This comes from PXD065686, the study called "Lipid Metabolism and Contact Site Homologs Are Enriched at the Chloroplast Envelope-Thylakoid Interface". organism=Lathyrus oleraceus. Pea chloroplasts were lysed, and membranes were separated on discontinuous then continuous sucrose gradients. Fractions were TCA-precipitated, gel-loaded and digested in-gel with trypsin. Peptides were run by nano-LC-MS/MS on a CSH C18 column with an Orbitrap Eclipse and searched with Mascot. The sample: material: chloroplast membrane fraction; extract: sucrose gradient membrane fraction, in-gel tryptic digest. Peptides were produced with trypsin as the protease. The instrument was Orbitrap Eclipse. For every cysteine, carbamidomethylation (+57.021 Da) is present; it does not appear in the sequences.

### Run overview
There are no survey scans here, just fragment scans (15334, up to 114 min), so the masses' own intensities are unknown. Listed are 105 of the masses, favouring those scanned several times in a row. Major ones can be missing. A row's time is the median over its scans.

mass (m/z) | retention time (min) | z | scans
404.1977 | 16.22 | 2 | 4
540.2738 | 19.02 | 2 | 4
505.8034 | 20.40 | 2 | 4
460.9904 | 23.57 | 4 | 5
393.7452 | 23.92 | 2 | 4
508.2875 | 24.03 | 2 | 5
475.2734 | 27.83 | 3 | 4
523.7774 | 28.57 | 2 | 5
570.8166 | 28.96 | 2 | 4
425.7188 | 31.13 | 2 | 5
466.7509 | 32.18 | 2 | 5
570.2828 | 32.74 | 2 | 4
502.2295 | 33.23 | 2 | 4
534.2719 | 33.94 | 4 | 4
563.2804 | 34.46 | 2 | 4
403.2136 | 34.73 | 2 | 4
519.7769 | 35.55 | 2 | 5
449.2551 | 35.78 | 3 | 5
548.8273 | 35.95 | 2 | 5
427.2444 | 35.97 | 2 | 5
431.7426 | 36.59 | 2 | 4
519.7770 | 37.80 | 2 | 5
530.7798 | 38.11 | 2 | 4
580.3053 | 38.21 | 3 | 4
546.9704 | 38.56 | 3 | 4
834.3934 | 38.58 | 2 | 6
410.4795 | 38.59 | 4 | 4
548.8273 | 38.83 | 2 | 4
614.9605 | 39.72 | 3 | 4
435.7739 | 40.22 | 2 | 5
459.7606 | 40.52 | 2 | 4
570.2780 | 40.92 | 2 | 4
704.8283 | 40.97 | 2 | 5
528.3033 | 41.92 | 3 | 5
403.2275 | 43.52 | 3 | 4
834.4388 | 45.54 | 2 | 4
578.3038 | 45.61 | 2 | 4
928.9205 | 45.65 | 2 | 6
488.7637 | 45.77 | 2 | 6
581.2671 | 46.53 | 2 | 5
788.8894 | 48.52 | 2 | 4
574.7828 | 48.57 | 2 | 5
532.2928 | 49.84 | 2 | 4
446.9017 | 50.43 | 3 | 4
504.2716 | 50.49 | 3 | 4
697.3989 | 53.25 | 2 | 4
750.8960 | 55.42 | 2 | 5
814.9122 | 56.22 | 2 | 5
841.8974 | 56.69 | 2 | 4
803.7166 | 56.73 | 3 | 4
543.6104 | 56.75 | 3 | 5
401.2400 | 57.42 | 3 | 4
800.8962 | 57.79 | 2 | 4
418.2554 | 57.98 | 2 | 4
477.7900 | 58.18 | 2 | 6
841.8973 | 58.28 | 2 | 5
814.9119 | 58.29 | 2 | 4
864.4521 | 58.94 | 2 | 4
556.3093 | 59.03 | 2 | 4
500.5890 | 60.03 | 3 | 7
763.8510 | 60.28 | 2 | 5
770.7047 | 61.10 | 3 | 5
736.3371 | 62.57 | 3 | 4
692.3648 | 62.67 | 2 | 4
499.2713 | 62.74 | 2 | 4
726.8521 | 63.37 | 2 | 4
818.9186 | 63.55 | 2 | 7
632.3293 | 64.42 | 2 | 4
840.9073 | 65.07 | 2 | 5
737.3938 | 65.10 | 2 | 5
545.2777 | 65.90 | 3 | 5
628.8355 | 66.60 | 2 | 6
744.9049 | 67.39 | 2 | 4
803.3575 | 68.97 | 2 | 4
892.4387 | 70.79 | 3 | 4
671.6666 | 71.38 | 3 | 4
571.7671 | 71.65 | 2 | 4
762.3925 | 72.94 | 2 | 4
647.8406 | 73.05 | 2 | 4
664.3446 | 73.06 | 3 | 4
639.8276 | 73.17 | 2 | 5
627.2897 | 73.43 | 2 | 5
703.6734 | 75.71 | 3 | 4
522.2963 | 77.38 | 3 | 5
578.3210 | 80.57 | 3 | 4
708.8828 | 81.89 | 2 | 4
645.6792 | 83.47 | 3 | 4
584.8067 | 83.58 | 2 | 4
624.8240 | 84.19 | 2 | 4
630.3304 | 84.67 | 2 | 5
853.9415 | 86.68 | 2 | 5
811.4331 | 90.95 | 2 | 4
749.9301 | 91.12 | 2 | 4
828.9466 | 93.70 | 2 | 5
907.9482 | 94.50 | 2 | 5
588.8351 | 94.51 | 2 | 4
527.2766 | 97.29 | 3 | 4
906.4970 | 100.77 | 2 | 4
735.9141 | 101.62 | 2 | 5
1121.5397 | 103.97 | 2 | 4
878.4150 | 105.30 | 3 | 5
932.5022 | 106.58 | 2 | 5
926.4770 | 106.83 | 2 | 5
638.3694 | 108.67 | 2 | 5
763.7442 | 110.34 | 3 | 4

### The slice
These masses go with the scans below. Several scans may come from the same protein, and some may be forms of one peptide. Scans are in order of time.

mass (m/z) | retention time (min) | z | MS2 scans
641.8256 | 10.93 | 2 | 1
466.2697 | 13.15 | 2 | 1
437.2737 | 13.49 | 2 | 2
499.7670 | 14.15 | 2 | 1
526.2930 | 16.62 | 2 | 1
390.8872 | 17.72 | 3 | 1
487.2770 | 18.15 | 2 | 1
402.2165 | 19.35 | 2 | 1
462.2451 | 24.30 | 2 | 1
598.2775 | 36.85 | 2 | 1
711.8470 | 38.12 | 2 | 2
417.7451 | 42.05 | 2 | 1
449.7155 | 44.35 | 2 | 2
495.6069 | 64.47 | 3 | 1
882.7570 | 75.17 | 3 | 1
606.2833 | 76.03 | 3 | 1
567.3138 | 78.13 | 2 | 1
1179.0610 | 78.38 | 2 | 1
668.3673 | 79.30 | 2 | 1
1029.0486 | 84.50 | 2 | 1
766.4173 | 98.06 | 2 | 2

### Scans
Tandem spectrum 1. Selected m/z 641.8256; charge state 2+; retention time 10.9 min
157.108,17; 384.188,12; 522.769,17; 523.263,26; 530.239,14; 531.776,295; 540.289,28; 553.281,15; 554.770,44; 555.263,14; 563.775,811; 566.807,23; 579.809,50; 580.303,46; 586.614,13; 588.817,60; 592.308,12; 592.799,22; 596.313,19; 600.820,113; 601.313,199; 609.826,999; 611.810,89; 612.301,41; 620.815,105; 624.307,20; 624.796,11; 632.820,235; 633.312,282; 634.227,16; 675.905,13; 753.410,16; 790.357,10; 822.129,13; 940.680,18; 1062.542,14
Candidate sequences: {"RPM[Oxidation]EGRPPGGGR": "strong"}
Source protein: Uncharacterized protein (KIW84_035357, A0A9D5B5W8)
Identified fragments:
157.108,17 = y1-H2O; 384.188,12 = unknown; 522.769,17 = unknown; 523.263,26 = y6-NH3; 530.239,14 = b4; 531.776,295 = y11-CH4SO++; 540.289,28 = y6; 553.281,15 = unknown; 554.770,44 = b11++; 555.263,14 = y11-NH3++; 563.775,811 = y11++; 566.807,23 = unknown; 579.809,50 = unknown; 580.303,46 = unknown; 586.614,13 = unknown; 588.817,60 = unknown; 592.308,12 = unknown; 592.799,22 = unknown; 596.313,19 = unknown; 600.820,113 = unknown; 601.313,199 = unknown; 609.826,999 = precursor-CH4SO++; 611.810,89 = unknown; 612.301,41 = unknown; 620.815,105 = unknown; 624.307,20 = unknown; 624.796,11 = unknown; 632.820,235 = precursor-H2O++; 633.312,282 = precursor-NH3++; 634.227,16 = unknown; 675.905,13 = unknown; 753.410,16 = y8; 790.357,10 = unknown; 822.129,13 = unknown; 940.680,18 = unknown; 1062.542,14 = y11-CH4SO

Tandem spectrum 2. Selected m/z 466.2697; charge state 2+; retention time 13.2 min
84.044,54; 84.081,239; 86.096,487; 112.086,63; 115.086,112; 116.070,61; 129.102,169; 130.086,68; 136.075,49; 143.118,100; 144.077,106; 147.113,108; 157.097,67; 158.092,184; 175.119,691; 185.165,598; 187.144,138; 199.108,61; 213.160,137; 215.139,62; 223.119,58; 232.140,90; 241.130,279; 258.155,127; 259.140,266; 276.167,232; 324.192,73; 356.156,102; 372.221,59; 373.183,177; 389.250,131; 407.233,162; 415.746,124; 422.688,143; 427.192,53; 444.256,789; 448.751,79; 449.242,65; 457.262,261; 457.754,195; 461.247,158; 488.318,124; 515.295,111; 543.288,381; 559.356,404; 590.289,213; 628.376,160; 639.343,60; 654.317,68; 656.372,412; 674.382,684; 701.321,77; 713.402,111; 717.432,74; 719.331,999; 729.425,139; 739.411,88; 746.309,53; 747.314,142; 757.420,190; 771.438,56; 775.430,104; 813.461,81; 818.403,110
Candidate sequences: {"TRDAVITR": "very strong"}
Source protein: WPP domain-containing protein (KIW84_051413, A0A9D4WM09)
Identified fragments:
84.044,54 = unknown; 84.081,239 = unknown; 86.096,487 = imm L/I; 112.086,63 = imm R-NH3; 115.086,112 = unknown; 116.070,61 = unknown; 129.102,169 = unknown; 130.086,68 = unknown; 136.075,49 = unknown; 143.118,100 = unknown; 144.077,106 = unknown; 147.113,108 = unknown; 157.097,67 = unknown; 158.092,184 = y1-NH3; 175.119,691 = y1; 185.165,598 = unknown; 187.144,138 = int IT-CO; 199.108,61 = unknown; 213.160,137 = unknown; 215.139,62 = int IT; 223.119,58 = unknown; 232.140,90 = unknown; 241.130,279 = b2-NH3; 258.155,127 = b2; 259.140,266 = y2-NH3; 276.167,232 = y2; 324.192,73 = unknown; 356.156,102 = b3-NH3; 372.221,59 = y3-NH3; 373.183,177 = b3; 389.250,131 = y3; 407.233,162 = y7-NH3++; 415.746,124 = y7++; 422.688,143 = unknown; 427.192,53 = b4-NH3; 444.256,789 = unknown; 448.751,79 = unknown; 449.242,65 = unknown; 457.262,261 = precursor-H2O++; 457.754,195 = precursor-NH3++; 461.247,158 = unknown; 488.318,124 = y4; 515.295,111 = a5; 543.288,381 = b5; 559.356,404 = y5; 590.289,213 = unknown; 628.376,160 = a6; 639.343,60 = b6-NH3; 654.317,68 = unknown; 656.372,412 = b6; 674.382,684 = y6; 701.321,77 = unknown; 713.402,111 = unknown; 717.432,74 = unknown; 719.331,999 = unknown; 729.425,139 = a7; 739.411,88 = b7-H2O; 746.309,53 = unknown; 747.314,142 = unknown; 757.420,190 = b7; 771.438,56 = unknown; 775.430,104 = unknown; 813.461,81 = y7-NH3; 818.403,110 = unknown
Probable co-eluting peptide: LVEEAQSR (2+, m/z 466.25): 213.160 = b2; 461.247 = y4; 590.289 = y5; 719.331 = y6; 818.403 = y7

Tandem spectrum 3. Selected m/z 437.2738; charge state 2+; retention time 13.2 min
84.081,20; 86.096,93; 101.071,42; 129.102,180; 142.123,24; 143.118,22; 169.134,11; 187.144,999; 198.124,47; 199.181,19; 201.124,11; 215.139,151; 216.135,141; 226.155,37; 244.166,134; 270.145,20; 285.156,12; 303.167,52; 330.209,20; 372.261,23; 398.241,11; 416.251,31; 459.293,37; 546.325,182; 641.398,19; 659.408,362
Candidate sequences: {"TIISSKPK": "very strong"}
Source protein: 16 kDa subunit of oxygen evolving system of photosystem II (psbQ, Q7Y1T5)
Identified fragments:
84.081,20 = imm K-NH3; 86.096,93 = imm L/I; 101.071,42 = unknown; 129.102,180 = y1-H2O; 142.123,24 = unknown; 143.118,22 = unknown; 169.134,11 = unknown; 187.144,999 = a2; 198.124,47 = int SK-H2O; 199.181,19 = unknown; 201.124,11 = int IS; 215.139,151 = b2; 216.135,141 = int SK; 226.155,37 = y2-H2O; 244.166,134 = y2; 270.145,20 = unknown; 285.156,12 = int SSK-H2O; 303.167,52 = int SSK; 330.209,20 = y6++; 372.261,23 = y3; 398.241,11 = unknown; 416.251,31 = int ISSK; 459.293,37 = y4; 546.325,182 = y5; 641.398,19 = y6-H2O; 659.408,362 = y6

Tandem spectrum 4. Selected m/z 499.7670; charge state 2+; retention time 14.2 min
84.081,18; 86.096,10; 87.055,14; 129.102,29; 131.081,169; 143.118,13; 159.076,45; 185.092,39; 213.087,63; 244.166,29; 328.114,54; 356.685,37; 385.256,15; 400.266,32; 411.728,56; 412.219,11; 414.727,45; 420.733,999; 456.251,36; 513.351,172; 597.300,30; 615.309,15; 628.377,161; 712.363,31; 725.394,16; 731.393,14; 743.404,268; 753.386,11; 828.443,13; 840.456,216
Candidate sequences: {"SAPDDIRPK": "very strong"}
Source protein: Epimerase protein SDR39U1 chloroplastic (KIW84_074170, A0A9D4ZWI0)
Identified fragments:
84.081,18 = imm K-NH3; 86.096,10 = imm L/I; 87.055,14 = unknown; 129.102,29 = y1-H2O; 131.081,169 = a2; 143.118,13 = unknown; 159.076,45 = b2; 185.092,39 = int PD-CO; 213.087,63 = int PD; 244.166,29 = y2; 328.114,54 = int PDD; 356.685,37 = unknown; 385.256,15 = unknown; 400.266,32 = y3; 411.728,56 = y7-H2O++; 412.219,11 = y7-NH3++; 414.727,45 = unknown; 420.733,999 = y7++; 456.251,36 = y8++; 513.351,172 = y4; 597.300,30 = int PDDIR; 615.309,15 = unknown; 628.377,161 = y5; 712.363,31 = unknown; 725.394,16 = y6-H2O; 731.393,14 = unknown; 743.404,268 = y6; 753.386,11 = unknown; 828.443,13 = unknown; 840.456,216 = y7

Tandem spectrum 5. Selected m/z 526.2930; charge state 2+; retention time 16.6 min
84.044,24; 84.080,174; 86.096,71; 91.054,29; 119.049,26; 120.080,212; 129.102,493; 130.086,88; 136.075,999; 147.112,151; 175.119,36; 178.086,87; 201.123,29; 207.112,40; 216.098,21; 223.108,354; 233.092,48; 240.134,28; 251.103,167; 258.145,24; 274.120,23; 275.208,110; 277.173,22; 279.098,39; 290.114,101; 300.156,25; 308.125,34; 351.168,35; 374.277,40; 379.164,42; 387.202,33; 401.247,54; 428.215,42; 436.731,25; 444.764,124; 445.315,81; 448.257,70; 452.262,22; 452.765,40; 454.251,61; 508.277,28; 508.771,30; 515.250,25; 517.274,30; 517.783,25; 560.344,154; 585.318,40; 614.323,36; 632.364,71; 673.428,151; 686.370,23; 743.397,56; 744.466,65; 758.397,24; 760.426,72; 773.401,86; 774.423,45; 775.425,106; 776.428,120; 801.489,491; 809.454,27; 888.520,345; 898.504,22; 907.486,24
Candidate sequences: {"YSGAIDAVKK": "very strong"}
Source protein: Mitochondrial carnitine/acylcarnitine carrier-like protein (KIW84_023946, A0A9D5B751)
Identified fragments:
84.044,24 = unknown; 84.080,174 = imm K-NH3; 86.096,71 = imm L/I; 91.054,29 = unknown; 119.049,26 = unknown; 120.080,212 = unknown; 129.102,493 = y1-H2O; 130.086,88 = y1-NH3; 136.075,999 = imm Y; 147.112,151 = y1; 175.119,36 = unknown; 178.086,87 = unknown; 201.123,29 = unknown; 207.112,40 = unknown; 216.098,21 = int SGA; 223.108,354 = a2; 233.092,48 = b2-H2O; 240.134,28 = unknown; 251.103,167 = b2; 258.145,24 = unknown; 274.120,23 = unknown; 275.208,110 = y2; 277.173,22 = unknown; 279.098,39 = unknown; 290.114,101 = b3-H2O; 300.156,25 = int AID; 308.125,34 = b3; 351.168,35 = a4; 374.277,40 = y3; 379.164,42 = b4; 387.202,33 = unknown; 401.247,54 = y8++; 428.215,42 = unknown; 436.731,25 = unknown; 444.764,124 = y9++; 445.315,81 = y4; 448.257,70 = unknown; 452.262,22 = unknown; 452.765,40 = unknown; 454.251,61 = unknown; 508.277,28 = unknown; 508.771,30 = unknown; 515.250,25 = unknown; 517.274,30 = unknown; 517.783,25 = precursor-NH3++; 560.344,154 = y5; 585.318,40 = unknown; 614.323,36 = unknown; 632.364,71 = unknown; 673.428,151 = y6; 686.370,23 = unknown; 743.397,56 = unknown; 744.466,65 = y7; 758.397,24 = unknown; 760.426,72 = unknown; 773.401,86 = unknown; 774.423,45 = unknown; 775.425,106 = unknown; 776.428,120 = unknown; 801.489,491 = y8; 809.454,27 = unknown; 888.520,345 = y9; 898.504,22 = unknown; 907.486,24 = unknown

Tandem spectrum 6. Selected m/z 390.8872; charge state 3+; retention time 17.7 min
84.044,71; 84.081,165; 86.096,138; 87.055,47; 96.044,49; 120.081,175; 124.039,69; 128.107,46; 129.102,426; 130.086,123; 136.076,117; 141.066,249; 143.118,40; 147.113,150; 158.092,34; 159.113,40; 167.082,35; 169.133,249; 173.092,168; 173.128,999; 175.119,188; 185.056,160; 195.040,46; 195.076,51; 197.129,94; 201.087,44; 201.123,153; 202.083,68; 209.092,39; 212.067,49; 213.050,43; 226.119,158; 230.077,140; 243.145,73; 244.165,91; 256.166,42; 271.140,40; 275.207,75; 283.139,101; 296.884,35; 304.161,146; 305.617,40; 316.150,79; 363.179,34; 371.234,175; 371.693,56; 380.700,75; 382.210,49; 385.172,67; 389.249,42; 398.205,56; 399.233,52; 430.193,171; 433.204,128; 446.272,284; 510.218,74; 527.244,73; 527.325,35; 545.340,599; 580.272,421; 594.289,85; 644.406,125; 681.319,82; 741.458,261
Candidate sequences: {"SLDNPVVGNKK": "very strong"}
Source protein: Urease accessory protein UreH-like transmembrane domain-containing protein (KIW84_074132, A0A9D5A014)
Identified fragments:
84.044,71 = unknown; 84.081,165 = imm K-NH3; 86.096,138 = imm L/I; 87.055,47 = imm N; 96.044,49 = unknown; 120.081,175 = unknown; 124.039,69 = unknown; 128.107,46 = unknown; 129.102,426 = y1-H2O; 130.086,123 = y1-NH3; 136.076,117 = unknown; 141.066,249 = unknown; 143.118,40 = unknown; 147.113,150 = y1; 158.092,34 = unknown; 159.113,40 = unknown; 167.082,35 = unknown; 169.133,249 = int PV-CO; 173.092,168 = unknown; 173.128,999 = a2; 175.119,188 = unknown; 185.056,160 = unknown; 195.040,46 = unknown; 195.076,51 = unknown; 197.129,94 = int PV; 201.087,44 = unknown; 201.123,153 = b2; 202.083,68 = int DN-CO; 209.092,39 = unknown; 212.067,49 = unknown; 213.050,43 = unknown; 226.119,158 = unknown; 230.077,140 = int DN; 243.145,73 = int NK; 244.165,91 = unknown; 256.166,42 = int VVG; 271.140,40 = int VGN; 275.207,75 = y2; 283.139,101 = unknown; 296.884,35 = unknown; 304.161,146 = unknown; 305.617,40 = unknown; 316.150,79 = b3; 363.179,34 = unknown; 371.234,175 = y7++; 371.693,56 = unknown; 380.700,75 = unknown; 382.210,49 = unknown; 385.172,67 = unknown; 389.249,42 = y3; 398.205,56 = unknown; 399.233,52 = int VGNK; 430.193,171 = b4; 433.204,128 = unknown; 446.272,284 = y4; 510.218,74 = b5-NH3; 527.244,73 = b5; 527.325,35 = unknown; 545.340,599 = y5; 580.272,421 = unknown; 594.289,85 = unknown; 644.406,125 = y6; 681.319,82 = unknown; 741.458,261 = y7

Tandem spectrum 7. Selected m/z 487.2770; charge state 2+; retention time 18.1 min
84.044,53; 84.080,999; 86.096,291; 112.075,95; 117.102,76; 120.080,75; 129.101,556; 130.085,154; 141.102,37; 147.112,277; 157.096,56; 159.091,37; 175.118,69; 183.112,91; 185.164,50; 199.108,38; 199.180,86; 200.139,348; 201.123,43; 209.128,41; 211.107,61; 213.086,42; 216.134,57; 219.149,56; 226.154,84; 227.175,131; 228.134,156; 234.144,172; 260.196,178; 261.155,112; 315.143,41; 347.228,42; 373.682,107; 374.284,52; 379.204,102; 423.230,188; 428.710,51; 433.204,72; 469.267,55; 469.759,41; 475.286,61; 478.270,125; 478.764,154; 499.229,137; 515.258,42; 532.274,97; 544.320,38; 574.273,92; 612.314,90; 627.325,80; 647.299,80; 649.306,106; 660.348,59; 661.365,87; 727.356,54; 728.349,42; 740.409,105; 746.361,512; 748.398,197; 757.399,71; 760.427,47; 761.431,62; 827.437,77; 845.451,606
Candidate sequences: {"KPSWQISK": "very strong"}
Source protein: ATP-dependent Clp protease proteolytic subunit (clpP, A0A0F6NG99)
Identified fragments:
84.044,53 = imm Q-NH3; 84.080,999 = imm K-NH3; 86.096,291 = imm L/I; 112.075,95 = unknown; 117.102,76 = unknown; 120.080,75 = unknown; 129.101,556 = y1-H2O; 130.085,154 = y1-NH3; 141.102,37 = unknown; 147.112,277 = y1; 157.096,56 = unknown; 159.091,37 = imm W; 175.118,69 = unknown; 183.112,91 = unknown; 185.164,50 = unknown; 199.108,38 = unknown; 199.180,86 = unknown; 200.139,348 = unknown; 201.123,43 = unknown; 209.128,41 = b2-NH3; 211.107,61 = unknown; 213.086,42 = unknown; 216.134,57 = y2-H2O; 219.149,56 = unknown; 226.154,84 = b2; 227.175,131 = unknown; 228.134,156 = unknown; 234.144,172 = y2; 260.196,178 = unknown; 261.155,112 = unknown; 315.143,41 = unknown; 347.228,42 = y3; 373.682,107 = unknown; 374.284,52 = unknown; 379.204,102 = unknown; 423.230,188 = y7++; 428.710,51 = unknown; 433.204,72 = unknown; 469.267,55 = unknown; 469.759,41 = unknown; 475.286,61 = y4; 478.270,125 = precursor-H2O++; 478.764,154 = precursor-NH3++; 499.229,137 = int PSWQ; 515.258,42 = int SWQI; 532.274,97 = unknown; 544.320,38 = unknown; 574.273,92 = unknown; 612.314,90 = int PSWQI; 627.325,80 = b5; 647.299,80 = unknown; 649.306,106 = unknown; 660.348,59 = unknown; 661.365,87 = y5; 727.356,54 = unknown; 728.349,42 = unknown; 740.409,105 = b6; 746.361,512 = unknown; 748.398,197 = y6; 757.399,71 = unknown; 760.427,47 = unknown; 761.431,62 = unknown; 827.437,77 = b7; 845.451,606 = y7

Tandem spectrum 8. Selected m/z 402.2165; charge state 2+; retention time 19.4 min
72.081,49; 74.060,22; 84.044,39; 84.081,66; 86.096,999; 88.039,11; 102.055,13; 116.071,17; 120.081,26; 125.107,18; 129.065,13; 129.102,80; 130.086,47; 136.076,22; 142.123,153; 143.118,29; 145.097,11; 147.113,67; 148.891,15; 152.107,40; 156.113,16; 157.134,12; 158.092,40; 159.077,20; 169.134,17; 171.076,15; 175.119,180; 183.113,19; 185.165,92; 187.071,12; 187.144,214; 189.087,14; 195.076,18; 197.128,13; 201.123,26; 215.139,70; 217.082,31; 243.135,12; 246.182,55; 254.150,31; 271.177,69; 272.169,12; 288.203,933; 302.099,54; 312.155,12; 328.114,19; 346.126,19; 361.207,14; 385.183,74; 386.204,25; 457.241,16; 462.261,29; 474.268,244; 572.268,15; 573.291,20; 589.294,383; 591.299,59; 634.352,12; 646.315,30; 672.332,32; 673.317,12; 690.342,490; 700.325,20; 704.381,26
Candidate sequences: {"ITDADLR": "strong"}
Identified fragments:
72.081,49 = unknown; 74.060,22 = imm T; 84.044,39 = unknown; 84.081,66 = unknown; 86.096,999 = imm L/I; 88.039,11 = imm D; 102.055,13 = unknown; 116.071,17 = unknown; 120.081,26 = unknown; 125.107,18 = unknown; 129.065,13 = unknown; 129.102,80 = unknown; 130.086,47 = unknown; 136.076,22 = unknown; 142.123,153 = unknown; 143.118,29 = unknown; 145.097,11 = unknown; 147.113,67 = unknown; 148.891,15 = unknown; 152.107,40 = unknown; 156.113,16 = unknown; 157.134,12 = unknown; 158.092,40 = y1-NH3; 159.077,20 = int DA-CO; 169.134,17 = unknown; 171.076,15 = unknown; 175.119,180 = y1; 183.113,19 = unknown; 185.165,92 = unknown; 187.071,12 = int DA; 187.144,214 = a2; 189.087,14 = int TD-CO; 195.076,18 = unknown; 197.128,13 = b2-H2O; 201.123,26 = unknown; 215.139,70 = b2; 217.082,31 = int TD; 243.135,12 = unknown; 246.182,55 = unknown; 254.150,31 = unknown; 271.177,69 = y2-NH3; 272.169,12 = unknown; 288.203,933 = y2; 302.099,54 = int DAD; 312.155,12 = b3-H2O; 328.114,19 = unknown; 346.126,19 = unknown; 361.207,14 = unknown; 385.183,74 = unknown; 386.204,25 = y3-NH3; 457.241,16 = y4-NH3; 462.261,29 = unknown; 474.268,244 = y4; 572.268,15 = y5-NH3; 573.291,20 = unknown; 589.294,383 = y5; 591.299,59 = unknown; 634.352,12 = unknown; 646.315,30 = unknown; 672.332,32 = y6-H2O; 673.317,12 = y6-NH3; 690.342,490 = y6; 700.325,20 = unknown; 704.381,26 = unknown

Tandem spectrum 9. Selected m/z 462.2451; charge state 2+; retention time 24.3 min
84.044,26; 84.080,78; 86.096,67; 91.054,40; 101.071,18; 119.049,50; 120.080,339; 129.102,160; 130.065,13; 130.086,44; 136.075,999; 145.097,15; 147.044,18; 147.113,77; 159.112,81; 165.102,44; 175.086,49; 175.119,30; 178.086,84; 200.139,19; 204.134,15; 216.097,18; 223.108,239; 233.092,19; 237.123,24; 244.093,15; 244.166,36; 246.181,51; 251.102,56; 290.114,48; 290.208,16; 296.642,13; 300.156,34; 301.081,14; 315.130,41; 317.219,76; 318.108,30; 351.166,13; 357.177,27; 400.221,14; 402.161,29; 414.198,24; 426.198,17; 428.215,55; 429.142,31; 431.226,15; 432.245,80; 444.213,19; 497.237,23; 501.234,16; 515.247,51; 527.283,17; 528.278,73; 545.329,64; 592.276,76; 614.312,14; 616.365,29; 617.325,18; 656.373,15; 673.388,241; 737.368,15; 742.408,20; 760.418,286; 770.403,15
Compared with scan 5, the neutral mass is about 128.10 Da lighter. Shared peaks include that scan's b2 and y1. Shifted by that mass: scan 5's y3 to 246.181 (y2 here), y4 to 317.219 (y3 here), y5 to 432.245 (y4 here), y6 to 545.329 (y5 here), y7 to 616.365 (y6 here).
Candidate sequences: {"YSGAIDAVK": "very strong"}
Source protein: Mitochondrial carnitine/acylcarnitine carrier-like protein (KIW84_023946, A0A9D5B751)
Identified fragments:
84.044,26 = unknown; 84.080,78 = imm K-NH3; 86.096,67 = imm L/I; 91.054,40 = unknown; 101.071,18 = unknown; 119.049,50 = unknown; 120.080,339 = unknown; 129.102,160 = y1-H2O; 130.065,13 = unknown; 130.086,44 = y1-NH3; 136.075,999 = imm Y; 145.097,15 = unknown; 147.044,18 = unknown; 147.113,77 = y1; 159.112,81 = unknown; 165.102,44 = unknown; 175.086,49 = unknown; 175.119,30 = unknown; 178.086,84 = unknown; 200.139,19 = unknown; 204.134,15 = unknown; 216.097,18 = int SGA; 223.108,239 = a2; 233.092,19 = b2-H2O; 237.123,24 = unknown; 244.093,15 = unknown; 244.166,36 = unknown; 246.181,51 = y2; 251.102,56 = b2; 290.114,48 = b3-H2O; 290.208,16 = unknown; 296.642,13 = unknown; 300.156,34 = int AID; 301.081,14 = unknown; 315.130,41 = unknown; 317.219,76 = y3; 318.108,30 = unknown; 351.166,13 = unknown; 357.177,27 = int GAID; 400.221,14 = unknown; 402.161,29 = unknown; 414.198,24 = unknown; 426.198,17 = unknown; 428.215,55 = unknown; 429.142,31 = unknown; 431.226,15 = unknown; 432.245,80 = y4; 444.213,19 = unknown; 497.237,23 = unknown; 501.234,16 = unknown; 515.247,51 = unknown; 527.283,17 = unknown; 528.278,73 = unknown; 545.329,64 = y5; 592.276,76 = unknown; 614.312,14 = unknown; 616.365,29 = y6; 617.325,18 = unknown; 656.373,15 = unknown; 673.388,241 = y7; 737.368,15 = unknown; 742.408,20 = y8-H2O; 760.418,286 = y8; 770.403,15 = unknown

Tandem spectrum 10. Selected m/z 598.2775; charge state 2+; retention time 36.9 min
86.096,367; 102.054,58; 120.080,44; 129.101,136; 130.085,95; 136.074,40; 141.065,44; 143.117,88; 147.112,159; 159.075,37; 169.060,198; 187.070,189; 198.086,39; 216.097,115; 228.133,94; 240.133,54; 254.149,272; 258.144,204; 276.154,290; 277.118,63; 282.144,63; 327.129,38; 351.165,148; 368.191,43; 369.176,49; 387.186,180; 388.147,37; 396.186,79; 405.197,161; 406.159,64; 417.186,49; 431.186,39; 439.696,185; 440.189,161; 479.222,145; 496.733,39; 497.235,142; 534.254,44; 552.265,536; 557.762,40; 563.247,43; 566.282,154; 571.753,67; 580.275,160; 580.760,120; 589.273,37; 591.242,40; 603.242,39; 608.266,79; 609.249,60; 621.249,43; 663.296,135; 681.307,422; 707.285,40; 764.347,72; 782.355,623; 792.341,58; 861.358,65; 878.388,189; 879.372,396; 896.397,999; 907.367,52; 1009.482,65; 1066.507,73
Candidate sequences: {"EGINTEFEEK": "very strong"}
Source protein: Plasma membrane-associated cation-binding protein 1 (KIW84_014233, A0A9D5BM68)
Identified fragments:
86.096,367 = imm L/I; 102.054,58 = a1; 120.080,44 = imm F; 129.101,136 = y1-H2O; 130.085,95 = y1-NH3; 136.074,40 = unknown; 141.065,44 = unknown; 143.117,88 = unknown; 147.112,159 = y1; 159.075,37 = a2; 169.060,198 = b2-H2O; 187.070,189 = b2; 198.086,39 = int NT-H2O; 216.097,115 = int NT; 228.133,94 = int IN; 240.133,54 = unknown; 254.149,272 = unknown; 258.144,204 = y2-H2O; 276.154,290 = y2; 277.118,63 = int EF; 282.144,63 = b3-H2O; 327.129,38 = unknown; 351.165,148 = unknown; 368.191,43 = unknown; 369.176,49 = unknown; 387.186,180 = y3-H2O; 388.147,37 = int EFE-H2O; 396.186,79 = b4-H2O; 405.197,161 = y3; 406.159,64 = int EFE; 417.186,49 = unknown; 431.186,39 = unknown; 439.696,185 = y7-H2O++; 440.189,161 = y7-NH3++; 479.222,145 = unknown; 496.733,39 = y8-NH3++; 497.235,142 = b5-H2O; 534.254,44 = y4-H2O; 552.265,536 = y4; 557.762,40 = unknown; 563.247,43 = unknown; 566.282,154 = unknown; 571.753,67 = unknown; 580.275,160 = unknown; 580.760,120 = unknown; 589.273,37 = precursor-H2O++; 591.242,40 = unknown; 603.242,39 = unknown; 608.266,79 = unknown; 609.249,60 = unknown; 621.249,43 = unknown; 663.296,135 = y5-H2O; 681.307,422 = y5; 707.285,40 = unknown; 764.347,72 = y6-H2O; 782.355,623 = y6; 792.341,58 = unknown; 861.358,65 = unknown; 878.388,189 = y7-H2O; 879.372,396 = y7-NH3; 896.397,999 = y7; 907.367,52 = unknown; 1009.482,65 = y8; 1066.507,73 = y9

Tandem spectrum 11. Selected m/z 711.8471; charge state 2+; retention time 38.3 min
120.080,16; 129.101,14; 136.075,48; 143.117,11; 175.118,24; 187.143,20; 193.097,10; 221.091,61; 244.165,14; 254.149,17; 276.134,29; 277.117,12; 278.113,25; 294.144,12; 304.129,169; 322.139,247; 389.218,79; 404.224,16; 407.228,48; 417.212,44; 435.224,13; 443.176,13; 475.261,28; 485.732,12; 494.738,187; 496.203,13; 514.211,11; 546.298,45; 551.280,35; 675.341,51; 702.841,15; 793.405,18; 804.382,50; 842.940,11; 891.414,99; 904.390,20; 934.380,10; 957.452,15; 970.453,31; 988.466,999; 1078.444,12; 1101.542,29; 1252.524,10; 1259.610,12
Candidate sequences: {"YGTLPSEEAASAAR": "very strong"}
Source protein: WPP domain-containing protein (KIW84_051413, A0A9D4WM09)
Identified fragments:
120.080,16 = unknown; 129.101,14 = unknown; 136.075,48 = imm Y; 143.117,11 = unknown; 175.118,24 = y1; 187.143,20 = unknown; 193.097,10 = a2; 221.091,61 = b2; 244.165,14 = unknown; 254.149,17 = unknown; 276.134,29 = unknown; 277.117,12 = unknown; 278.113,25 = unknown; 294.144,12 = a3; 304.129,169 = b3-H2O; 322.139,247 = b3; 389.218,79 = unknown; 404.224,16 = y4; 407.228,48 = a4; 417.212,44 = b4-H2O; 435.224,13 = b4; 443.176,13 = int PSEE; 475.261,28 = y5; 485.732,12 = y10-H2O++; 494.738,187 = y10++; 496.203,13 = unknown; 514.211,11 = int PSEEA; 546.298,45 = y6; 551.280,35 = y11++; 675.341,51 = y7; 702.841,15 = precursor-H2O++; 793.405,18 = unknown; 804.382,50 = y8; 842.940,11 = unknown; 891.414,99 = y9; 904.390,20 = unknown; 934.380,10 = unknown; 957.452,15 = unknown; 970.453,31 = y10-H2O; 988.466,999 = y10; 1078.444,12 = unknown; 1101.542,29 = y11; 1252.524,10 = unknown; 1259.610,12 = y13

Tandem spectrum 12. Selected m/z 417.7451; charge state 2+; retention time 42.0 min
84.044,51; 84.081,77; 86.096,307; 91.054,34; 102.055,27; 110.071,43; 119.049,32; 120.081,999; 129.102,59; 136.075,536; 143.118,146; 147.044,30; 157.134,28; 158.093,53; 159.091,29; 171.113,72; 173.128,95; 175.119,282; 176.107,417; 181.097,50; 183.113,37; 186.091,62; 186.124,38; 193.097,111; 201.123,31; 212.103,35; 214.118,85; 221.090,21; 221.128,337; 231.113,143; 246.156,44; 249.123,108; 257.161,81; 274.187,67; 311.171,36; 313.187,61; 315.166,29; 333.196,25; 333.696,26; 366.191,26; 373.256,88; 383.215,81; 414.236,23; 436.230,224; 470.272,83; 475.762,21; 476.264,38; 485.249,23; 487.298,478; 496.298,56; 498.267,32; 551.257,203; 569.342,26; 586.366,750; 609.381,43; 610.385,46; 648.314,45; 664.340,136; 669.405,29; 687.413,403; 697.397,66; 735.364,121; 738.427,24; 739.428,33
Candidate sequences: {"FTVNVVR": "very strong"}
Source protein: Uncharacterized protein (KIW84_051591, A0A9D4WMH7)
Identified fragments:
84.044,51 = unknown; 84.081,77 = unknown; 86.096,307 = unknown; 91.054,34 = unknown; 102.055,27 = unknown; 110.071,43 = unknown; 119.049,32 = unknown; 120.081,999 = imm F; 129.102,59 = unknown; 136.075,536 = unknown; 143.118,146 = unknown; 147.044,30 = unknown; 157.134,28 = unknown; 158.093,53 = y1-NH3; 159.091,29 = unknown; 171.113,72 = unknown; 173.128,95 = int TV-CO; 175.119,282 = y1; 176.107,417 = unknown; 181.097,50 = unknown; 183.113,37 = int TV-H2O; 186.091,62 = unknown; 186.124,38 = int VN-CO; 193.097,111 = unknown; 201.123,31 = int TV; 212.103,35 = unknown; 214.118,85 = int VN; 221.090,21 = unknown; 221.128,337 = a2; 231.113,143 = b2-H2O; 246.156,44 = unknown; 249.123,108 = b2; 257.161,81 = y2-NH3; 274.187,67 = y2; 311.171,36 = unknown; 313.187,61 = int VNV; 315.166,29 = int TVN; 333.196,25 = unknown; 333.696,26 = unknown; 366.191,26 = unknown; 373.256,88 = y3; 383.215,81 = unknown; 414.236,23 = int TVNV; 436.230,224 = unknown; 470.272,83 = y4-NH3; 475.762,21 = unknown; 476.264,38 = unknown; 485.249,23 = unknown; 487.298,478 = y4; 496.298,56 = unknown; 498.267,32 = unknown; 551.257,203 = unknown; 569.342,26 = y5-NH3; 586.366,750 = y5; 609.381,43 = unknown; 610.385,46 = unknown; 648.314,45 = unknown; 664.340,136 = unknown; 669.405,29 = y6-H2O; 687.413,403 = y6; 697.397,66 = unknown; 735.364,121 = unknown; 738.427,24 = unknown; 739.428,33 = unknown
Probable co-eluting peptide: YQGYELIHAR (3+, m/z 417.22): 246.156 = y2; 383.215 = y3; 496.298 = y4; 609.381 = y5; 738.427 = y6

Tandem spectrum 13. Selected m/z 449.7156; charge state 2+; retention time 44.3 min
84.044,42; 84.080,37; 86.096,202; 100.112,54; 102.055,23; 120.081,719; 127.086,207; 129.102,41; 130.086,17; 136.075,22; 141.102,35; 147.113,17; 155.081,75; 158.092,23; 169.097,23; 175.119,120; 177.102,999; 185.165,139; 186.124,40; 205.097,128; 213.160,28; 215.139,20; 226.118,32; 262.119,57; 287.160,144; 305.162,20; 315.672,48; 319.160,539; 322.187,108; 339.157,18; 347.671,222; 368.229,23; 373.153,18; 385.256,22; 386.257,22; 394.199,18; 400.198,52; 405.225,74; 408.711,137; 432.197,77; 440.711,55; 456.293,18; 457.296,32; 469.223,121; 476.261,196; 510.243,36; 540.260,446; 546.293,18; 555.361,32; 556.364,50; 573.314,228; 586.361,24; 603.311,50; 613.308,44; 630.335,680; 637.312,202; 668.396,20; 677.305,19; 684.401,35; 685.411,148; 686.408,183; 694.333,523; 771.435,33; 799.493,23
Candidate sequences: {"GFGPAM[Oxidation]FR": "very strong"}
Source protein: Mitochondrial carnitine/acylcarnitine carrier-like protein (KIW84_023946, A0A9D5B751)
Identified fragments:
84.044,42 = unknown; 84.080,37 = unknown; 86.096,202 = unknown; 100.112,54 = unknown; 102.055,23 = unknown; 120.081,719 = imm F; 127.086,207 = int GP-CO; 129.102,41 = unknown; 130.086,17 = unknown; 136.075,22 = unknown; 141.102,35 = int PA-CO; 147.113,17 = unknown; 155.081,75 = int GP; 158.092,23 = y1-NH3; 169.097,23 = int PA; 175.119,120 = y1; 177.102,999 = a2; 185.165,139 = unknown; 186.124,40 = unknown; 205.097,128 = b2; 213.160,28 = unknown; 215.139,20 = unknown; 226.118,32 = int GPA; 262.119,57 = b3; 287.160,144 = y5-CH4SO++; 305.162,20 = y2-NH3; 315.672,48 = y6-CH4SO++; 319.160,539 = y5++; 322.187,108 = y2; 339.157,18 = y6-NH3++; 347.671,222 = y6++; 368.229,23 = unknown; 373.153,18 = int GPAM[Oxidation]; 385.256,22 = unknown; 386.257,22 = unknown; 394.199,18 = unknown; 400.198,52 = unknown; 405.225,74 = y3-CH4SO; 408.711,137 = unknown; 432.197,77 = unknown; 440.711,55 = precursor-H2O++; 456.293,18 = unknown; 457.296,32 = unknown; 469.223,121 = y3; 476.261,196 = y4-CH4SO; 510.243,36 = unknown; 540.260,446 = y4; 546.293,18 = unknown; 555.361,32 = unknown; 556.364,50 = unknown; 573.314,228 = y5-CH4SO; 586.361,24 = unknown; 603.311,50 = unknown; 613.308,44 = unknown; 630.335,680 = y6-CH4SO; 637.312,202 = y5; 668.396,20 = unknown; 677.305,19 = y6-NH3; 684.401,35 = unknown; 685.411,148 = unknown; 686.408,183 = unknown; 694.333,523 = y6; 771.435,33 = unknown; 799.493,23 = unknown
Probable co-eluting peptide: VIEVAPIR (2+, m/z 448.78): 213.160 = b2; 385.256 = y3; 456.293 = y4; 555.361 = y5; 684.401 = y6

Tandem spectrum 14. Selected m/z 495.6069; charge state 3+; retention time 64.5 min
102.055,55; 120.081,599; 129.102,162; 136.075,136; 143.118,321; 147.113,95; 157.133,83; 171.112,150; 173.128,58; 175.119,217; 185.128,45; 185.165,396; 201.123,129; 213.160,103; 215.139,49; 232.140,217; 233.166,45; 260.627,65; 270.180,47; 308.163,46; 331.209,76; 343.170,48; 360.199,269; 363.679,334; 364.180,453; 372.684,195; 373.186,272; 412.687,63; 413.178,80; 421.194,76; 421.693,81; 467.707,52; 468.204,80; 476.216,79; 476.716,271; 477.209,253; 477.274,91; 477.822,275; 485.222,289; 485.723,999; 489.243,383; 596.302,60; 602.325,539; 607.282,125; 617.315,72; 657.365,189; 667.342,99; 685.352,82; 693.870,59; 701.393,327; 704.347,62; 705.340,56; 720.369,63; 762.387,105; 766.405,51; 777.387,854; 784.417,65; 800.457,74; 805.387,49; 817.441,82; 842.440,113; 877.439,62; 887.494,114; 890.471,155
Candidate sequences: {"AVLGEGASVVLEGQR": "very strong"}
Source protein: Epimerase protein SDR39U1 chloroplastic (KIW84_074170, A0A9D4ZWI0)
Identified fragments:
102.055,55 = imm E; 120.081,599 = unknown; 129.102,162 = unknown; 136.075,136 = unknown; 143.118,321 = a2; 147.113,95 = unknown; 157.133,83 = unknown; 171.112,150 = b2; 173.128,58 = unknown; 175.119,217 = y1; 185.128,45 = unknown; 185.165,396 = unknown; 201.123,129 = unknown; 213.160,103 = unknown; 215.139,49 = unknown; 232.140,217 = unknown; 233.166,45 = unknown; 260.627,65 = unknown; 270.180,47 = int VLG; 308.163,46 = unknown; 331.209,76 = unknown; 343.170,48 = y3-NH3; 360.199,269 = y3; 363.679,334 = unknown; 364.180,453 = unknown; 372.684,195 = unknown; 373.186,272 = unknown; 412.687,63 = unknown; 413.178,80 = unknown; 421.194,76 = unknown; 421.693,81 = unknown; 467.707,52 = unknown; 468.204,80 = unknown; 476.216,79 = unknown; 476.716,271 = unknown; 477.209,253 = unknown; 477.274,91 = unknown; 477.822,275 = unknown; 485.222,289 = unknown; 485.723,999 = unknown; 489.243,383 = y4; 596.302,60 = unknown; 602.325,539 = y5; 607.282,125 = unknown; 617.315,72 = unknown; 657.365,189 = unknown; 667.342,99 = b8-H2O; 685.352,82 = b8; 693.870,59 = unknown; 701.393,327 = y6; 704.347,62 = unknown; 705.340,56 = unknown; 720.369,63 = unknown; 762.387,105 = unknown; 766.405,51 = b9-H2O; 777.387,854 = unknown; 784.417,65 = b9; 800.457,74 = y7; 805.387,49 = unknown; 817.441,82 = unknown; 842.440,113 = unknown; 877.439,62 = unknown; 887.494,114 = y8; 890.471,155 = unknown

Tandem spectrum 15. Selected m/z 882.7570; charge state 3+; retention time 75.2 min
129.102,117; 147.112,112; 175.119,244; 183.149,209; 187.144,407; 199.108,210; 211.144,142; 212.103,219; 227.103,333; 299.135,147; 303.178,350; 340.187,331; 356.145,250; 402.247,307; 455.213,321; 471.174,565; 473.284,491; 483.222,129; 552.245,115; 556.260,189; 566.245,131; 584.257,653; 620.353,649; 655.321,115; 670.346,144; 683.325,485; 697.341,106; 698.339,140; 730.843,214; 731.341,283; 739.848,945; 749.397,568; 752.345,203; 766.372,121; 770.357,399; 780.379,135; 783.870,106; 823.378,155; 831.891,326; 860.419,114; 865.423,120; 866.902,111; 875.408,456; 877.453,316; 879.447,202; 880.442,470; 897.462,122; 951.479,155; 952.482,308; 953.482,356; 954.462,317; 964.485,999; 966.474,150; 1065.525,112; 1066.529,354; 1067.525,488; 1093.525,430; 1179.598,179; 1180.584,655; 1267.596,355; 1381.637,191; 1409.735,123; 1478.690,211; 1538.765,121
Candidate sequences: {"TLPIEDEVSPSPNSSESQEFAVQR": "very strong"}
Source protein: Uncharacterized protein (KIW84_051591, A0A9D4WMH7)
Identified fragments:
129.102,117 = unknown; 147.112,112 = unknown; 175.119,244 = y1; 183.149,209 = int LP-CO; 187.144,407 = a2; 199.108,210 = unknown; 211.144,142 = int LP; 212.103,219 = int PN; 227.103,333 = unknown; 299.135,147 = int SPN; 303.178,350 = y2; 340.187,331 = int PIE; 356.145,250 = unknown; 402.247,307 = y3; 455.213,321 = int PIED; 471.174,565 = unknown; 473.284,491 = y4; 483.222,129 = int PSPNS; 552.245,115 = unknown; 556.260,189 = unknown; 566.245,131 = unknown; 584.257,653 = int PIEDE; 620.353,649 = y5; 655.321,115 = unknown; 670.346,144 = unknown; 683.325,485 = int PIEDEV; 697.341,106 = unknown; 698.339,140 = unknown; 730.843,214 = y13-H2O++; 731.341,283 = y13-NH3++; 739.848,945 = y13++; 749.397,568 = y6; 752.345,203 = unknown; 766.372,121 = unknown; 770.357,399 = unknown; 780.379,135 = b7-H2O; 783.870,106 = unknown; 823.378,155 = y15-NH3++; 831.891,326 = y15++; 860.419,114 = unknown; 865.423,120 = unknown; 866.902,111 = y16-NH3++; 875.408,456 = y16++; 877.453,316 = y7; 879.447,202 = b8-H2O; 880.442,470 = unknown; 897.462,122 = b8; 951.479,155 = unknown; 952.482,308 = unknown; 953.482,356 = unknown; 954.462,317 = unknown; 964.485,999 = y8; 966.474,150 = b9-H2O; 1065.525,112 = unknown; 1066.529,354 = unknown; 1067.525,488 = unknown; 1093.525,430 = y9; 1179.598,179 = unknown; 1180.584,655 = unknown; 1267.596,355 = y11; 1381.637,191 = y12; 1409.735,123 = unknown; 1478.690,211 = y13; 1538.765,121 = unknown

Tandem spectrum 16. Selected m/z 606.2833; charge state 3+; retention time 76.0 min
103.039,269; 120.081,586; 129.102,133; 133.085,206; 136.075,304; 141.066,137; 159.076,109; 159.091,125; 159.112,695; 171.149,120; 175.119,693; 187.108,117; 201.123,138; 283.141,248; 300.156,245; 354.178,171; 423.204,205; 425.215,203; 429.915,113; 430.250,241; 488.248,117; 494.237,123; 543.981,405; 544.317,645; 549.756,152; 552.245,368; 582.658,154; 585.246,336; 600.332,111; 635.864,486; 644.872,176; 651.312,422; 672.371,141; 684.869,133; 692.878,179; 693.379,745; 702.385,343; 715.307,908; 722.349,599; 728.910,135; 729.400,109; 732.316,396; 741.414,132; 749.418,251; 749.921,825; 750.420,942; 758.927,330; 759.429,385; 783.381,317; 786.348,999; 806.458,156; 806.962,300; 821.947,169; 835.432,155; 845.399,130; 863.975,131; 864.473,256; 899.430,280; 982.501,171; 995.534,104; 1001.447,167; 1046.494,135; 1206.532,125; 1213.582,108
Candidate sequences: {"SVPANAACFLAYEM[Oxidation]TR": "very strong"}
Source protein: Mitochondrial carnitine/acylcarnitine carrier-like protein (KIW84_023946, A0A9D5B751)
Identified fragments:
103.039,269 = unknown; 120.081,586 = imm F; 129.102,133 = unknown; 133.085,206 = unknown; 136.075,304 = imm Y; 141.066,137 = unknown; 159.076,109 = unknown; 159.091,125 = unknown; 159.112,695 = a2; 171.149,120 = unknown; 175.119,693 = y1; 187.108,117 = b2; 201.123,138 = unknown; 283.141,248 = int PAN; 300.156,245 = unknown; 354.178,171 = int PANA; 423.204,205 = y3; 425.215,203 = int PANAA; 429.915,113 = unknown; 430.250,241 = unknown; 488.248,117 = y4-CH4SO; 494.237,123 = unknown; 543.981,405 = unknown; 544.317,645 = unknown; 549.756,152 = unknown; 552.245,368 = y4; 582.658,154 = unknown; 585.246,336 = int PANAAC; 600.332,111 = unknown; 635.864,486 = unknown; 644.872,176 = unknown; 651.312,422 = y5-CH4SO; 672.371,141 = unknown; 684.869,133 = unknown; 692.878,179 = unknown; 693.379,745 = unknown; 702.385,343 = unknown; 715.307,908 = y5; 722.349,599 = y6-CH4SO; 728.910,135 = unknown; 729.400,109 = unknown; 732.316,396 = unknown; 741.414,132 = unknown; 749.418,251 = unknown; 749.921,825 = unknown; 750.420,942 = unknown; 758.927,330 = unknown; 759.429,385 = unknown; 783.381,317 = unknown; 786.348,999 = y6; 806.458,156 = unknown; 806.962,300 = unknown; 821.947,169 = unknown; 835.432,155 = y7-CH4SO; 845.399,130 = unknown; 863.975,131 = unknown; 864.473,256 = unknown; 899.430,280 = y7; 982.501,171 = y8-CH4SO; 995.534,104 = unknown; 1001.447,167 = unknown; 1046.494,135 = y8; 1206.532,125 = y9; 1213.582,108 = unknown

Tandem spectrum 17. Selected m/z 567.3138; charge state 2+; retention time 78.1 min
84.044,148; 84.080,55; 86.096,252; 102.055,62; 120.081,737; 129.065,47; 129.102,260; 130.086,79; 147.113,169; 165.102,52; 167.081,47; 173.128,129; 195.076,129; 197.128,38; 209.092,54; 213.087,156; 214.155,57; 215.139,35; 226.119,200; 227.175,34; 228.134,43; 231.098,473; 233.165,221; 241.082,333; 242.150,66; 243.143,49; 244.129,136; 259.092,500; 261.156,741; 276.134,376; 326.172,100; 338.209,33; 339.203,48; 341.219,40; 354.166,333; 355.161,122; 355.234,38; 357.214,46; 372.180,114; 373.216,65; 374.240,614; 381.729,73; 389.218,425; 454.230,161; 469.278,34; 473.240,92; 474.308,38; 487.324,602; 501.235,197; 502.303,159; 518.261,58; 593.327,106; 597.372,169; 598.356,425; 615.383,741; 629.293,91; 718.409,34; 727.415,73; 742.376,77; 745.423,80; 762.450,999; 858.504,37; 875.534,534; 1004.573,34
Candidate sequences: {"EQ[Deamidated]LLQFLGGK": "very strong"}
Source protein: Kinesin motor domain-containing protein (KIW84_073140, A0A9D4VMU6)
Identified fragments:
84.044,148 = imm E-H2O; 84.080,55 = imm K-NH3; 86.096,252 = imm L/I; 102.055,62 = a1; 120.081,737 = imm F; 129.065,47 = unknown; 129.102,260 = y1-H2O; 130.086,79 = y1-NH3; 147.113,169 = y1; 165.102,52 = unknown; 167.081,47 = unknown; 173.128,129 = unknown; 195.076,129 = unknown; 197.128,38 = unknown; 209.092,54 = unknown; 213.087,156 = unknown; 214.155,57 = int LQ-CO; 215.139,35 = unknown; 226.119,200 = unknown; 227.175,34 = int LL; 228.134,43 = int LGG; 231.098,473 = a2; 233.165,221 = unknown; 241.082,333 = b2-H2O; 242.150,66 = int LQ; 243.143,49 = y3-H2O; 244.129,136 = y3-NH3; 259.092,500 = b2; 261.156,741 = y3; 276.134,376 = int QF; 326.172,100 = unknown; 338.209,33 = unknown; 339.203,48 = unknown; 341.219,40 = unknown; 354.166,333 = b3-H2O; 355.161,122 = unknown; 355.234,38 = int LLQ; 357.214,46 = y4-NH3; 372.180,114 = b3; 373.216,65 = y7-NH3++; 374.240,614 = y4; 381.729,73 = y7++; 389.218,425 = int LQF; 454.230,161 = unknown; 469.278,34 = unknown; 473.240,92 = unknown; 474.308,38 = unknown; 487.324,602 = unknown; 501.235,197 = unknown; 502.303,159 = int LLQF; 518.261,58 = unknown; 593.327,106 = unknown; 597.372,169 = unknown; 598.356,425 = unknown; 615.383,741 = unknown; 629.293,91 = unknown; 718.409,34 = unknown; 727.415,73 = unknown; 742.376,77 = b6-H2O; 745.423,80 = y7-NH3; 762.450,999 = y7; 858.504,37 = y8-NH3; 875.534,534 = y8; 1004.573,34 = y9

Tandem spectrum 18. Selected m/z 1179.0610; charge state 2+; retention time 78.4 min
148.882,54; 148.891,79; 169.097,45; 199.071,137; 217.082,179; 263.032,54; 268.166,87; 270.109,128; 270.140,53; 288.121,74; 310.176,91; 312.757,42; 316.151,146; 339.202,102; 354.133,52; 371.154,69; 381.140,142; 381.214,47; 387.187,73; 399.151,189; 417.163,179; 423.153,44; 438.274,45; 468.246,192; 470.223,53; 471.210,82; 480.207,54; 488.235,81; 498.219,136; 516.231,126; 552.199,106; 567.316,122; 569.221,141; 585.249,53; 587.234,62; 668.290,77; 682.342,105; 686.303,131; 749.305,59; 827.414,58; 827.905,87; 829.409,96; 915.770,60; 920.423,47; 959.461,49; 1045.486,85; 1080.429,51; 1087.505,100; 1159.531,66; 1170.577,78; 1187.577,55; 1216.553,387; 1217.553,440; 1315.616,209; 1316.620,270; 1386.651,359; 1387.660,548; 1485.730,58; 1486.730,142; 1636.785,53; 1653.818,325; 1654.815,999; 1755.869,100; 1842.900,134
Candidate sequences: {"EASEVSTPAVAVGNSEFDVSAYK": "very strong"}
Source protein: Urease accessory protein UreH-like transmembrane domain-containing protein (KIW84_074132, A0A9D5A014)
Identified fragments:
148.882,54 = unknown; 148.891,79 = unknown; 169.097,45 = unknown; 199.071,137 = unknown; 217.082,179 = unknown; 263.032,54 = unknown; 268.166,87 = int PAV; 270.109,128 = b3-H2O; 270.140,53 = unknown; 288.121,74 = b3; 310.176,91 = y2; 312.757,42 = unknown; 316.151,146 = int SEV; 339.202,102 = int PAVA; 354.133,52 = unknown; 371.154,69 = unknown; 381.140,142 = unknown; 381.214,47 = y3; 387.187,73 = int ASEV; 399.151,189 = b4-H2O; 417.163,179 = b4; 423.153,44 = unknown; 438.274,45 = int PAVAV; 468.246,192 = y4; 470.223,53 = unknown; 471.210,82 = unknown; 480.207,54 = unknown; 488.235,81 = a5; 498.219,136 = b5-H2O; 516.231,126 = b5; 552.199,106 = unknown; 567.316,122 = y5; 569.221,141 = unknown; 585.249,53 = b6-H2O; 587.234,62 = unknown; 668.290,77 = unknown; 682.342,105 = y6; 686.303,131 = b7-H2O; 749.305,59 = unknown; 827.414,58 = y16++; 827.905,87 = unknown; 829.409,96 = y7; 915.770,60 = unknown; 920.423,47 = unknown; 959.461,49 = unknown; 1045.486,85 = y9; 1080.429,51 = unknown; 1087.505,100 = unknown; 1159.531,66 = y10; 1170.577,78 = unknown; 1187.577,55 = unknown; 1216.553,387 = y11; 1217.553,440 = y11 isotope; 1315.616,209 = y12; 1316.620,270 = y12 isotope; 1386.651,359 = y13; 1387.660,548 = y13 isotope; 1485.730,58 = y14; 1486.730,142 = unknown; 1636.785,53 = y16-NH3; 1653.818,325 = y16; 1654.815,999 = unknown; 1755.869,100 = unknown; 1842.900,134 = unknown

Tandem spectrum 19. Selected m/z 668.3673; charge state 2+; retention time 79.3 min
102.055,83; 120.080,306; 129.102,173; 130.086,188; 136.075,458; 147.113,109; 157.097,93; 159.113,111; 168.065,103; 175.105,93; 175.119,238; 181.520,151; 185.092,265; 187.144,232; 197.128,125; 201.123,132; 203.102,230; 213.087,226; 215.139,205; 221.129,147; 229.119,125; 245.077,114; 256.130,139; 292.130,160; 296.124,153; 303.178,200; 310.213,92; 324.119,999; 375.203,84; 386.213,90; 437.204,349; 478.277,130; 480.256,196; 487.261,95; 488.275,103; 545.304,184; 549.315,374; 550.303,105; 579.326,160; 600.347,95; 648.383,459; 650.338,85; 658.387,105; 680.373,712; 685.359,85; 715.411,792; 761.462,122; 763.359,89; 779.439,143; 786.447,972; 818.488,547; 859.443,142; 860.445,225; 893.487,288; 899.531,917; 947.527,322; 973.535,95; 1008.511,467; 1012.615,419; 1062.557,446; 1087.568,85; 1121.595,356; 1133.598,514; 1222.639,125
Candidate sequences: {"ITLDNVTVSFAR": "very strong"}
Source protein: Prokaryotic-type class I peptide chain release factors domain-containing protein (KIW84_042112, A0A9D5AS68)
Identified fragments:
102.055,83 = unknown; 120.080,306 = imm F; 129.102,173 = unknown; 130.086,188 = unknown; 136.075,458 = unknown; 147.113,109 = unknown; 157.097,93 = unknown; 159.113,111 = unknown; 168.065,103 = unknown; 175.105,93 = unknown; 175.119,238 = y1; 181.520,151 = unknown; 185.092,265 = unknown; 187.144,232 = a2; 197.128,125 = b2-H2O; 201.123,132 = unknown; 203.102,230 = unknown; 213.087,226 = unknown; 215.139,205 = b2; 221.129,147 = unknown; 229.119,125 = unknown; 245.077,114 = unknown; 256.130,139 = unknown; 292.130,160 = unknown; 296.124,153 = unknown; 303.178,200 = unknown; 310.213,92 = b3-H2O; 324.119,999 = unknown; 375.203,84 = unknown; 386.213,90 = unknown; 437.204,349 = unknown; 478.277,130 = unknown; 480.256,196 = y4; 487.261,95 = unknown; 488.275,103 = unknown; 545.304,184 = unknown; 549.315,374 = unknown; 550.303,105 = unknown; 579.326,160 = y5; 600.347,95 = unknown; 648.383,459 = unknown; 650.338,85 = unknown; 658.387,105 = unknown; 680.373,712 = y6; 685.359,85 = unknown; 715.411,792 = unknown; 761.462,122 = unknown; 763.359,89 = unknown; 779.439,143 = y7; 786.447,972 = unknown; 818.488,547 = unknown; 859.443,142 = unknown; 860.445,225 = unknown; 893.487,288 = y8; 899.531,917 = unknown; 947.527,322 = unknown; 973.535,95 = unknown; 1008.511,467 = y9; 1012.615,419 = unknown; 1062.557,446 = unknown; 1087.568,85 = unknown; 1121.595,356 = y10; 1133.598,514 = unknown; 1222.639,125 = y11

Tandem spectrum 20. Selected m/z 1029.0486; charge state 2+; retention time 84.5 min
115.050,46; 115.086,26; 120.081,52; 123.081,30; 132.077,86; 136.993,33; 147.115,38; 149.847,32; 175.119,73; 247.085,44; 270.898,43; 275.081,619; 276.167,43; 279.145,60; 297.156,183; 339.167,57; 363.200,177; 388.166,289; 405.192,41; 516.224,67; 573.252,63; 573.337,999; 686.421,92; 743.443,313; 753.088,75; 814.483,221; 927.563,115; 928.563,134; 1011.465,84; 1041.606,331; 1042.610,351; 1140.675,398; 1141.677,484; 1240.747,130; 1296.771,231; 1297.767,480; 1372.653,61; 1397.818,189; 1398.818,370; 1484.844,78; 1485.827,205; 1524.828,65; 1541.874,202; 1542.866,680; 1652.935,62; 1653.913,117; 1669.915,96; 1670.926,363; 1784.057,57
Candidate sequences: {"NCIQGSTGVVNLAGLPISTR": "very strong"}
Source protein: Epimerase protein SDR39U1 chloroplastic (KIW84_074170, A0A9D4ZWI0)
Identified fragments:
115.050,46 = unknown; 115.086,26 = unknown; 120.081,52 = unknown; 123.081,30 = unknown; 132.077,86 = unknown; 136.993,33 = unknown; 147.115,38 = unknown; 149.847,32 = unknown; 175.119,73 = y1; 247.085,44 = a2; 270.898,43 = unknown; 275.081,619 = b2; 276.167,43 = y2; 279.145,60 = unknown; 297.156,183 = unknown; 339.167,57 = unknown; 363.200,177 = y3; 388.166,289 = b3; 405.192,41 = unknown; 516.224,67 = b4; 573.252,63 = b5; 573.337,999 = y5; 686.421,92 = y6; 743.443,313 = y7; 753.088,75 = unknown; 814.483,221 = y8; 927.563,115 = y9; 928.563,134 = y9 isotope; 1011.465,84 = unknown; 1041.606,331 = y10; 1042.610,351 = y10 isotope; 1140.675,398 = y11; 1141.677,484 = y11 isotope; 1240.747,130 = unknown; 1296.771,231 = y13; 1297.767,480 = unknown; 1372.653,61 = unknown; 1397.818,189 = y14; 1398.818,370 = unknown; 1484.844,78 = y15; 1485.827,205 = unknown; 1524.828,65 = y16-NH3; 1541.874,202 = y16; 1542.866,680 = unknown; 1652.935,62 = unknown; 1653.913,117 = unknown; 1669.915,96 = y17; 1670.926,363 = unknown; 1784.057,57 = unknown

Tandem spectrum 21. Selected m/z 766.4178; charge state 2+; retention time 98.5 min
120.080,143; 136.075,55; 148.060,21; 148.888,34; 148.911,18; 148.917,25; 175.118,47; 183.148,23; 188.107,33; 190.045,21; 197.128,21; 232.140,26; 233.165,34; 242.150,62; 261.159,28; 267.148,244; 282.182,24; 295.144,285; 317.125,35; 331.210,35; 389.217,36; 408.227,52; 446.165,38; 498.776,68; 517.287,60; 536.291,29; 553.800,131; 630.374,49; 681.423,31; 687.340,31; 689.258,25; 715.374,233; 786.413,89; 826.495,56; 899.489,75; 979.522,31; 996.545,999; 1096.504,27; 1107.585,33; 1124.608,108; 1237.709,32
Candidate sequences: {"FFIQPLAPTEAAAR": "very strong"}
Source protein: 16 kDa subunit of oxygen evolving system of photosystem II (psbQ, Q7Y1T5)
Identified fragments:
120.080,143 = imm F; 136.075,55 = unknown; 148.060,21 = unknown; 148.888,34 = unknown; 148.911,18 = unknown; 148.917,25 = unknown; 175.118,47 = y1; 183.148,23 = unknown; 188.107,33 = unknown; 190.045,21 = unknown; 197.128,21 = unknown; 232.140,26 = unknown; 233.165,34 = int FI-CO; 242.150,62 = int IQ; 261.159,28 = int FI; 267.148,244 = a2; 282.182,24 = int PLA; 295.144,285 = b2; 317.125,35 = unknown; 331.210,35 = unknown; 389.217,36 = int FIQ; 408.227,52 = b3; 446.165,38 = unknown; 498.776,68 = y10++; 517.287,60 = unknown; 536.291,29 = b4; 553.800,131 = y11-H2O++; 630.374,49 = unknown; 681.423,31 = unknown; 687.340,31 = unknown; 689.258,25 = unknown; 715.374,233 = y7; 786.413,89 = y8; 826.495,56 = unknown; 899.489,75 = y9; 979.522,31 = y10-NH3; 996.545,999 = y10; 1096.504,27 = unknown; 1107.585,33 = y11-NH3; 1124.608,108 = y11; 1237.709,32 = y12

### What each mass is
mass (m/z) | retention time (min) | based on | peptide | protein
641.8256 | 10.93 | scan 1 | RPM[Oxidation]EGRPPGGGR | Uncharacterized protein (A0A9D5B5W8)
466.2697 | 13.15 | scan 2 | TRDAVITR | WPP domain-containing protein (A0A9D4WM09)
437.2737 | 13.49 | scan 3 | TIISSKPK | psbQ
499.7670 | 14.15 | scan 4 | SAPDDIRPK | Epimerase protein SDR39U1 chloroplastic (A0A9D4ZWI0)
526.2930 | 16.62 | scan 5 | YSGAIDAVKK | Mitochondrial carnitine/acylcarnitine carrier-like protein (A0A9D5B751)
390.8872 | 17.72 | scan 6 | SLDNPVVGNKK | Urease accessory protein UreH-like transmembrane domain-containing protein (A0A9D5A014)
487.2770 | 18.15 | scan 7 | KPSWQISK | clpP
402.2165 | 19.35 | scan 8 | ITDADLR | -
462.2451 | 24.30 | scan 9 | YSGAIDAVK | Mitochondrial carnitine/acylcarnitine carrier-like protein (A0A9D5B751)
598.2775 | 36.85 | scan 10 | EGINTEFEEK | Plasma membrane-associated cation-binding protein 1 (A0A9D5BM68)
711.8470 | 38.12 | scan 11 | YGTLPSEEAASAAR | WPP domain-containing protein (A0A9D4WM09)
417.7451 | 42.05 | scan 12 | FTVNVVR | Uncharacterized protein (A0A9D4WMH7)
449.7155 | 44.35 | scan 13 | GFGPAM[Oxidation]FR | Mitochondrial carnitine/acylcarnitine carrier-like protein (A0A9D5B751)
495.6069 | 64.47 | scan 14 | AVLGEGASVVLEGQR | Epimerase protein SDR39U1 chloroplastic (A0A9D4ZWI0)
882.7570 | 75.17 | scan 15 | TLPIEDEVSPSPNSSESQEFAVQR | Uncharacterized protein (A0A9D4WMH7)
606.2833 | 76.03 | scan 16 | SVPANAACFLAYEM[Oxidation]TR | Mitochondrial carnitine/acylcarnitine carrier-like protein (A0A9D5B751)
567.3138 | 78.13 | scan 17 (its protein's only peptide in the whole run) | EQ[Deamidated]LLQFLGGK | Kinesin motor domain-containing protein (A0A9D4VMU6) (rests on one peptide)
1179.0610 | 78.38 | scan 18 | EASEVSTPAVAVGNSEFDVSAYK | Urease accessory protein UreH-like transmembrane domain-containing protein (A0A9D5A014)
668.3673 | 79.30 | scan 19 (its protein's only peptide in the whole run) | ITLDNVTVSFAR | Prokaryotic-type class I peptide chain release factors domain-containing protein (A0A9D5AS68) (rests on one peptide)
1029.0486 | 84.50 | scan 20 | NCIQGSTGVVNLAGLPISTR | Epimerase protein SDR39U1 chloroplastic (A0A9D4ZWI0)
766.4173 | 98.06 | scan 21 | FFIQPLAPTEAAAR | psbQ

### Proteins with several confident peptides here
- Scans 2 and 11: 2 peptides of WPP domain-containing protein (KIW84_051413, A0A9D4WM09). These scans cover residues 43-50 and 65-78 of its 166 residues.
- Scans 3 and 21: 2 peptides of 16 kDa subunit of oxygen evolving system of photosystem II (psbQ, Q7Y1T5). These scans cover residues 123-136 and 176-183 of its 234 residues.
- Scans 4, 14 and 20: 3 peptides of Epimerase protein SDR39U1 chloroplastic (KIW84_074170, A0A9D4ZWI0). These scans cover residues 106-125, 151-159 and 308-322 of its 349 residues.
- Scans 5, 9, 13 and 16: 4 peptides of Mitochondrial carnitine/acylcarnitine carrier-like protein (KIW84_023946, A0A9D5B751). These scans cover residues 46-55 and 270-293 of its 297 residues.
- Scans 6 and 18: 2 peptides of Urease accessory protein UreH-like transmembrane domain-containing protein (KIW84_074132, A0A9D5A014). These scans cover residues 241-274 of its 375 residues.
- Scans 12 and 15: 2 peptides of Uncharacterized protein (KIW84_051591, A0A9D4WMH7). These scans cover residues 356-362 and 647-670 of its 687 residues.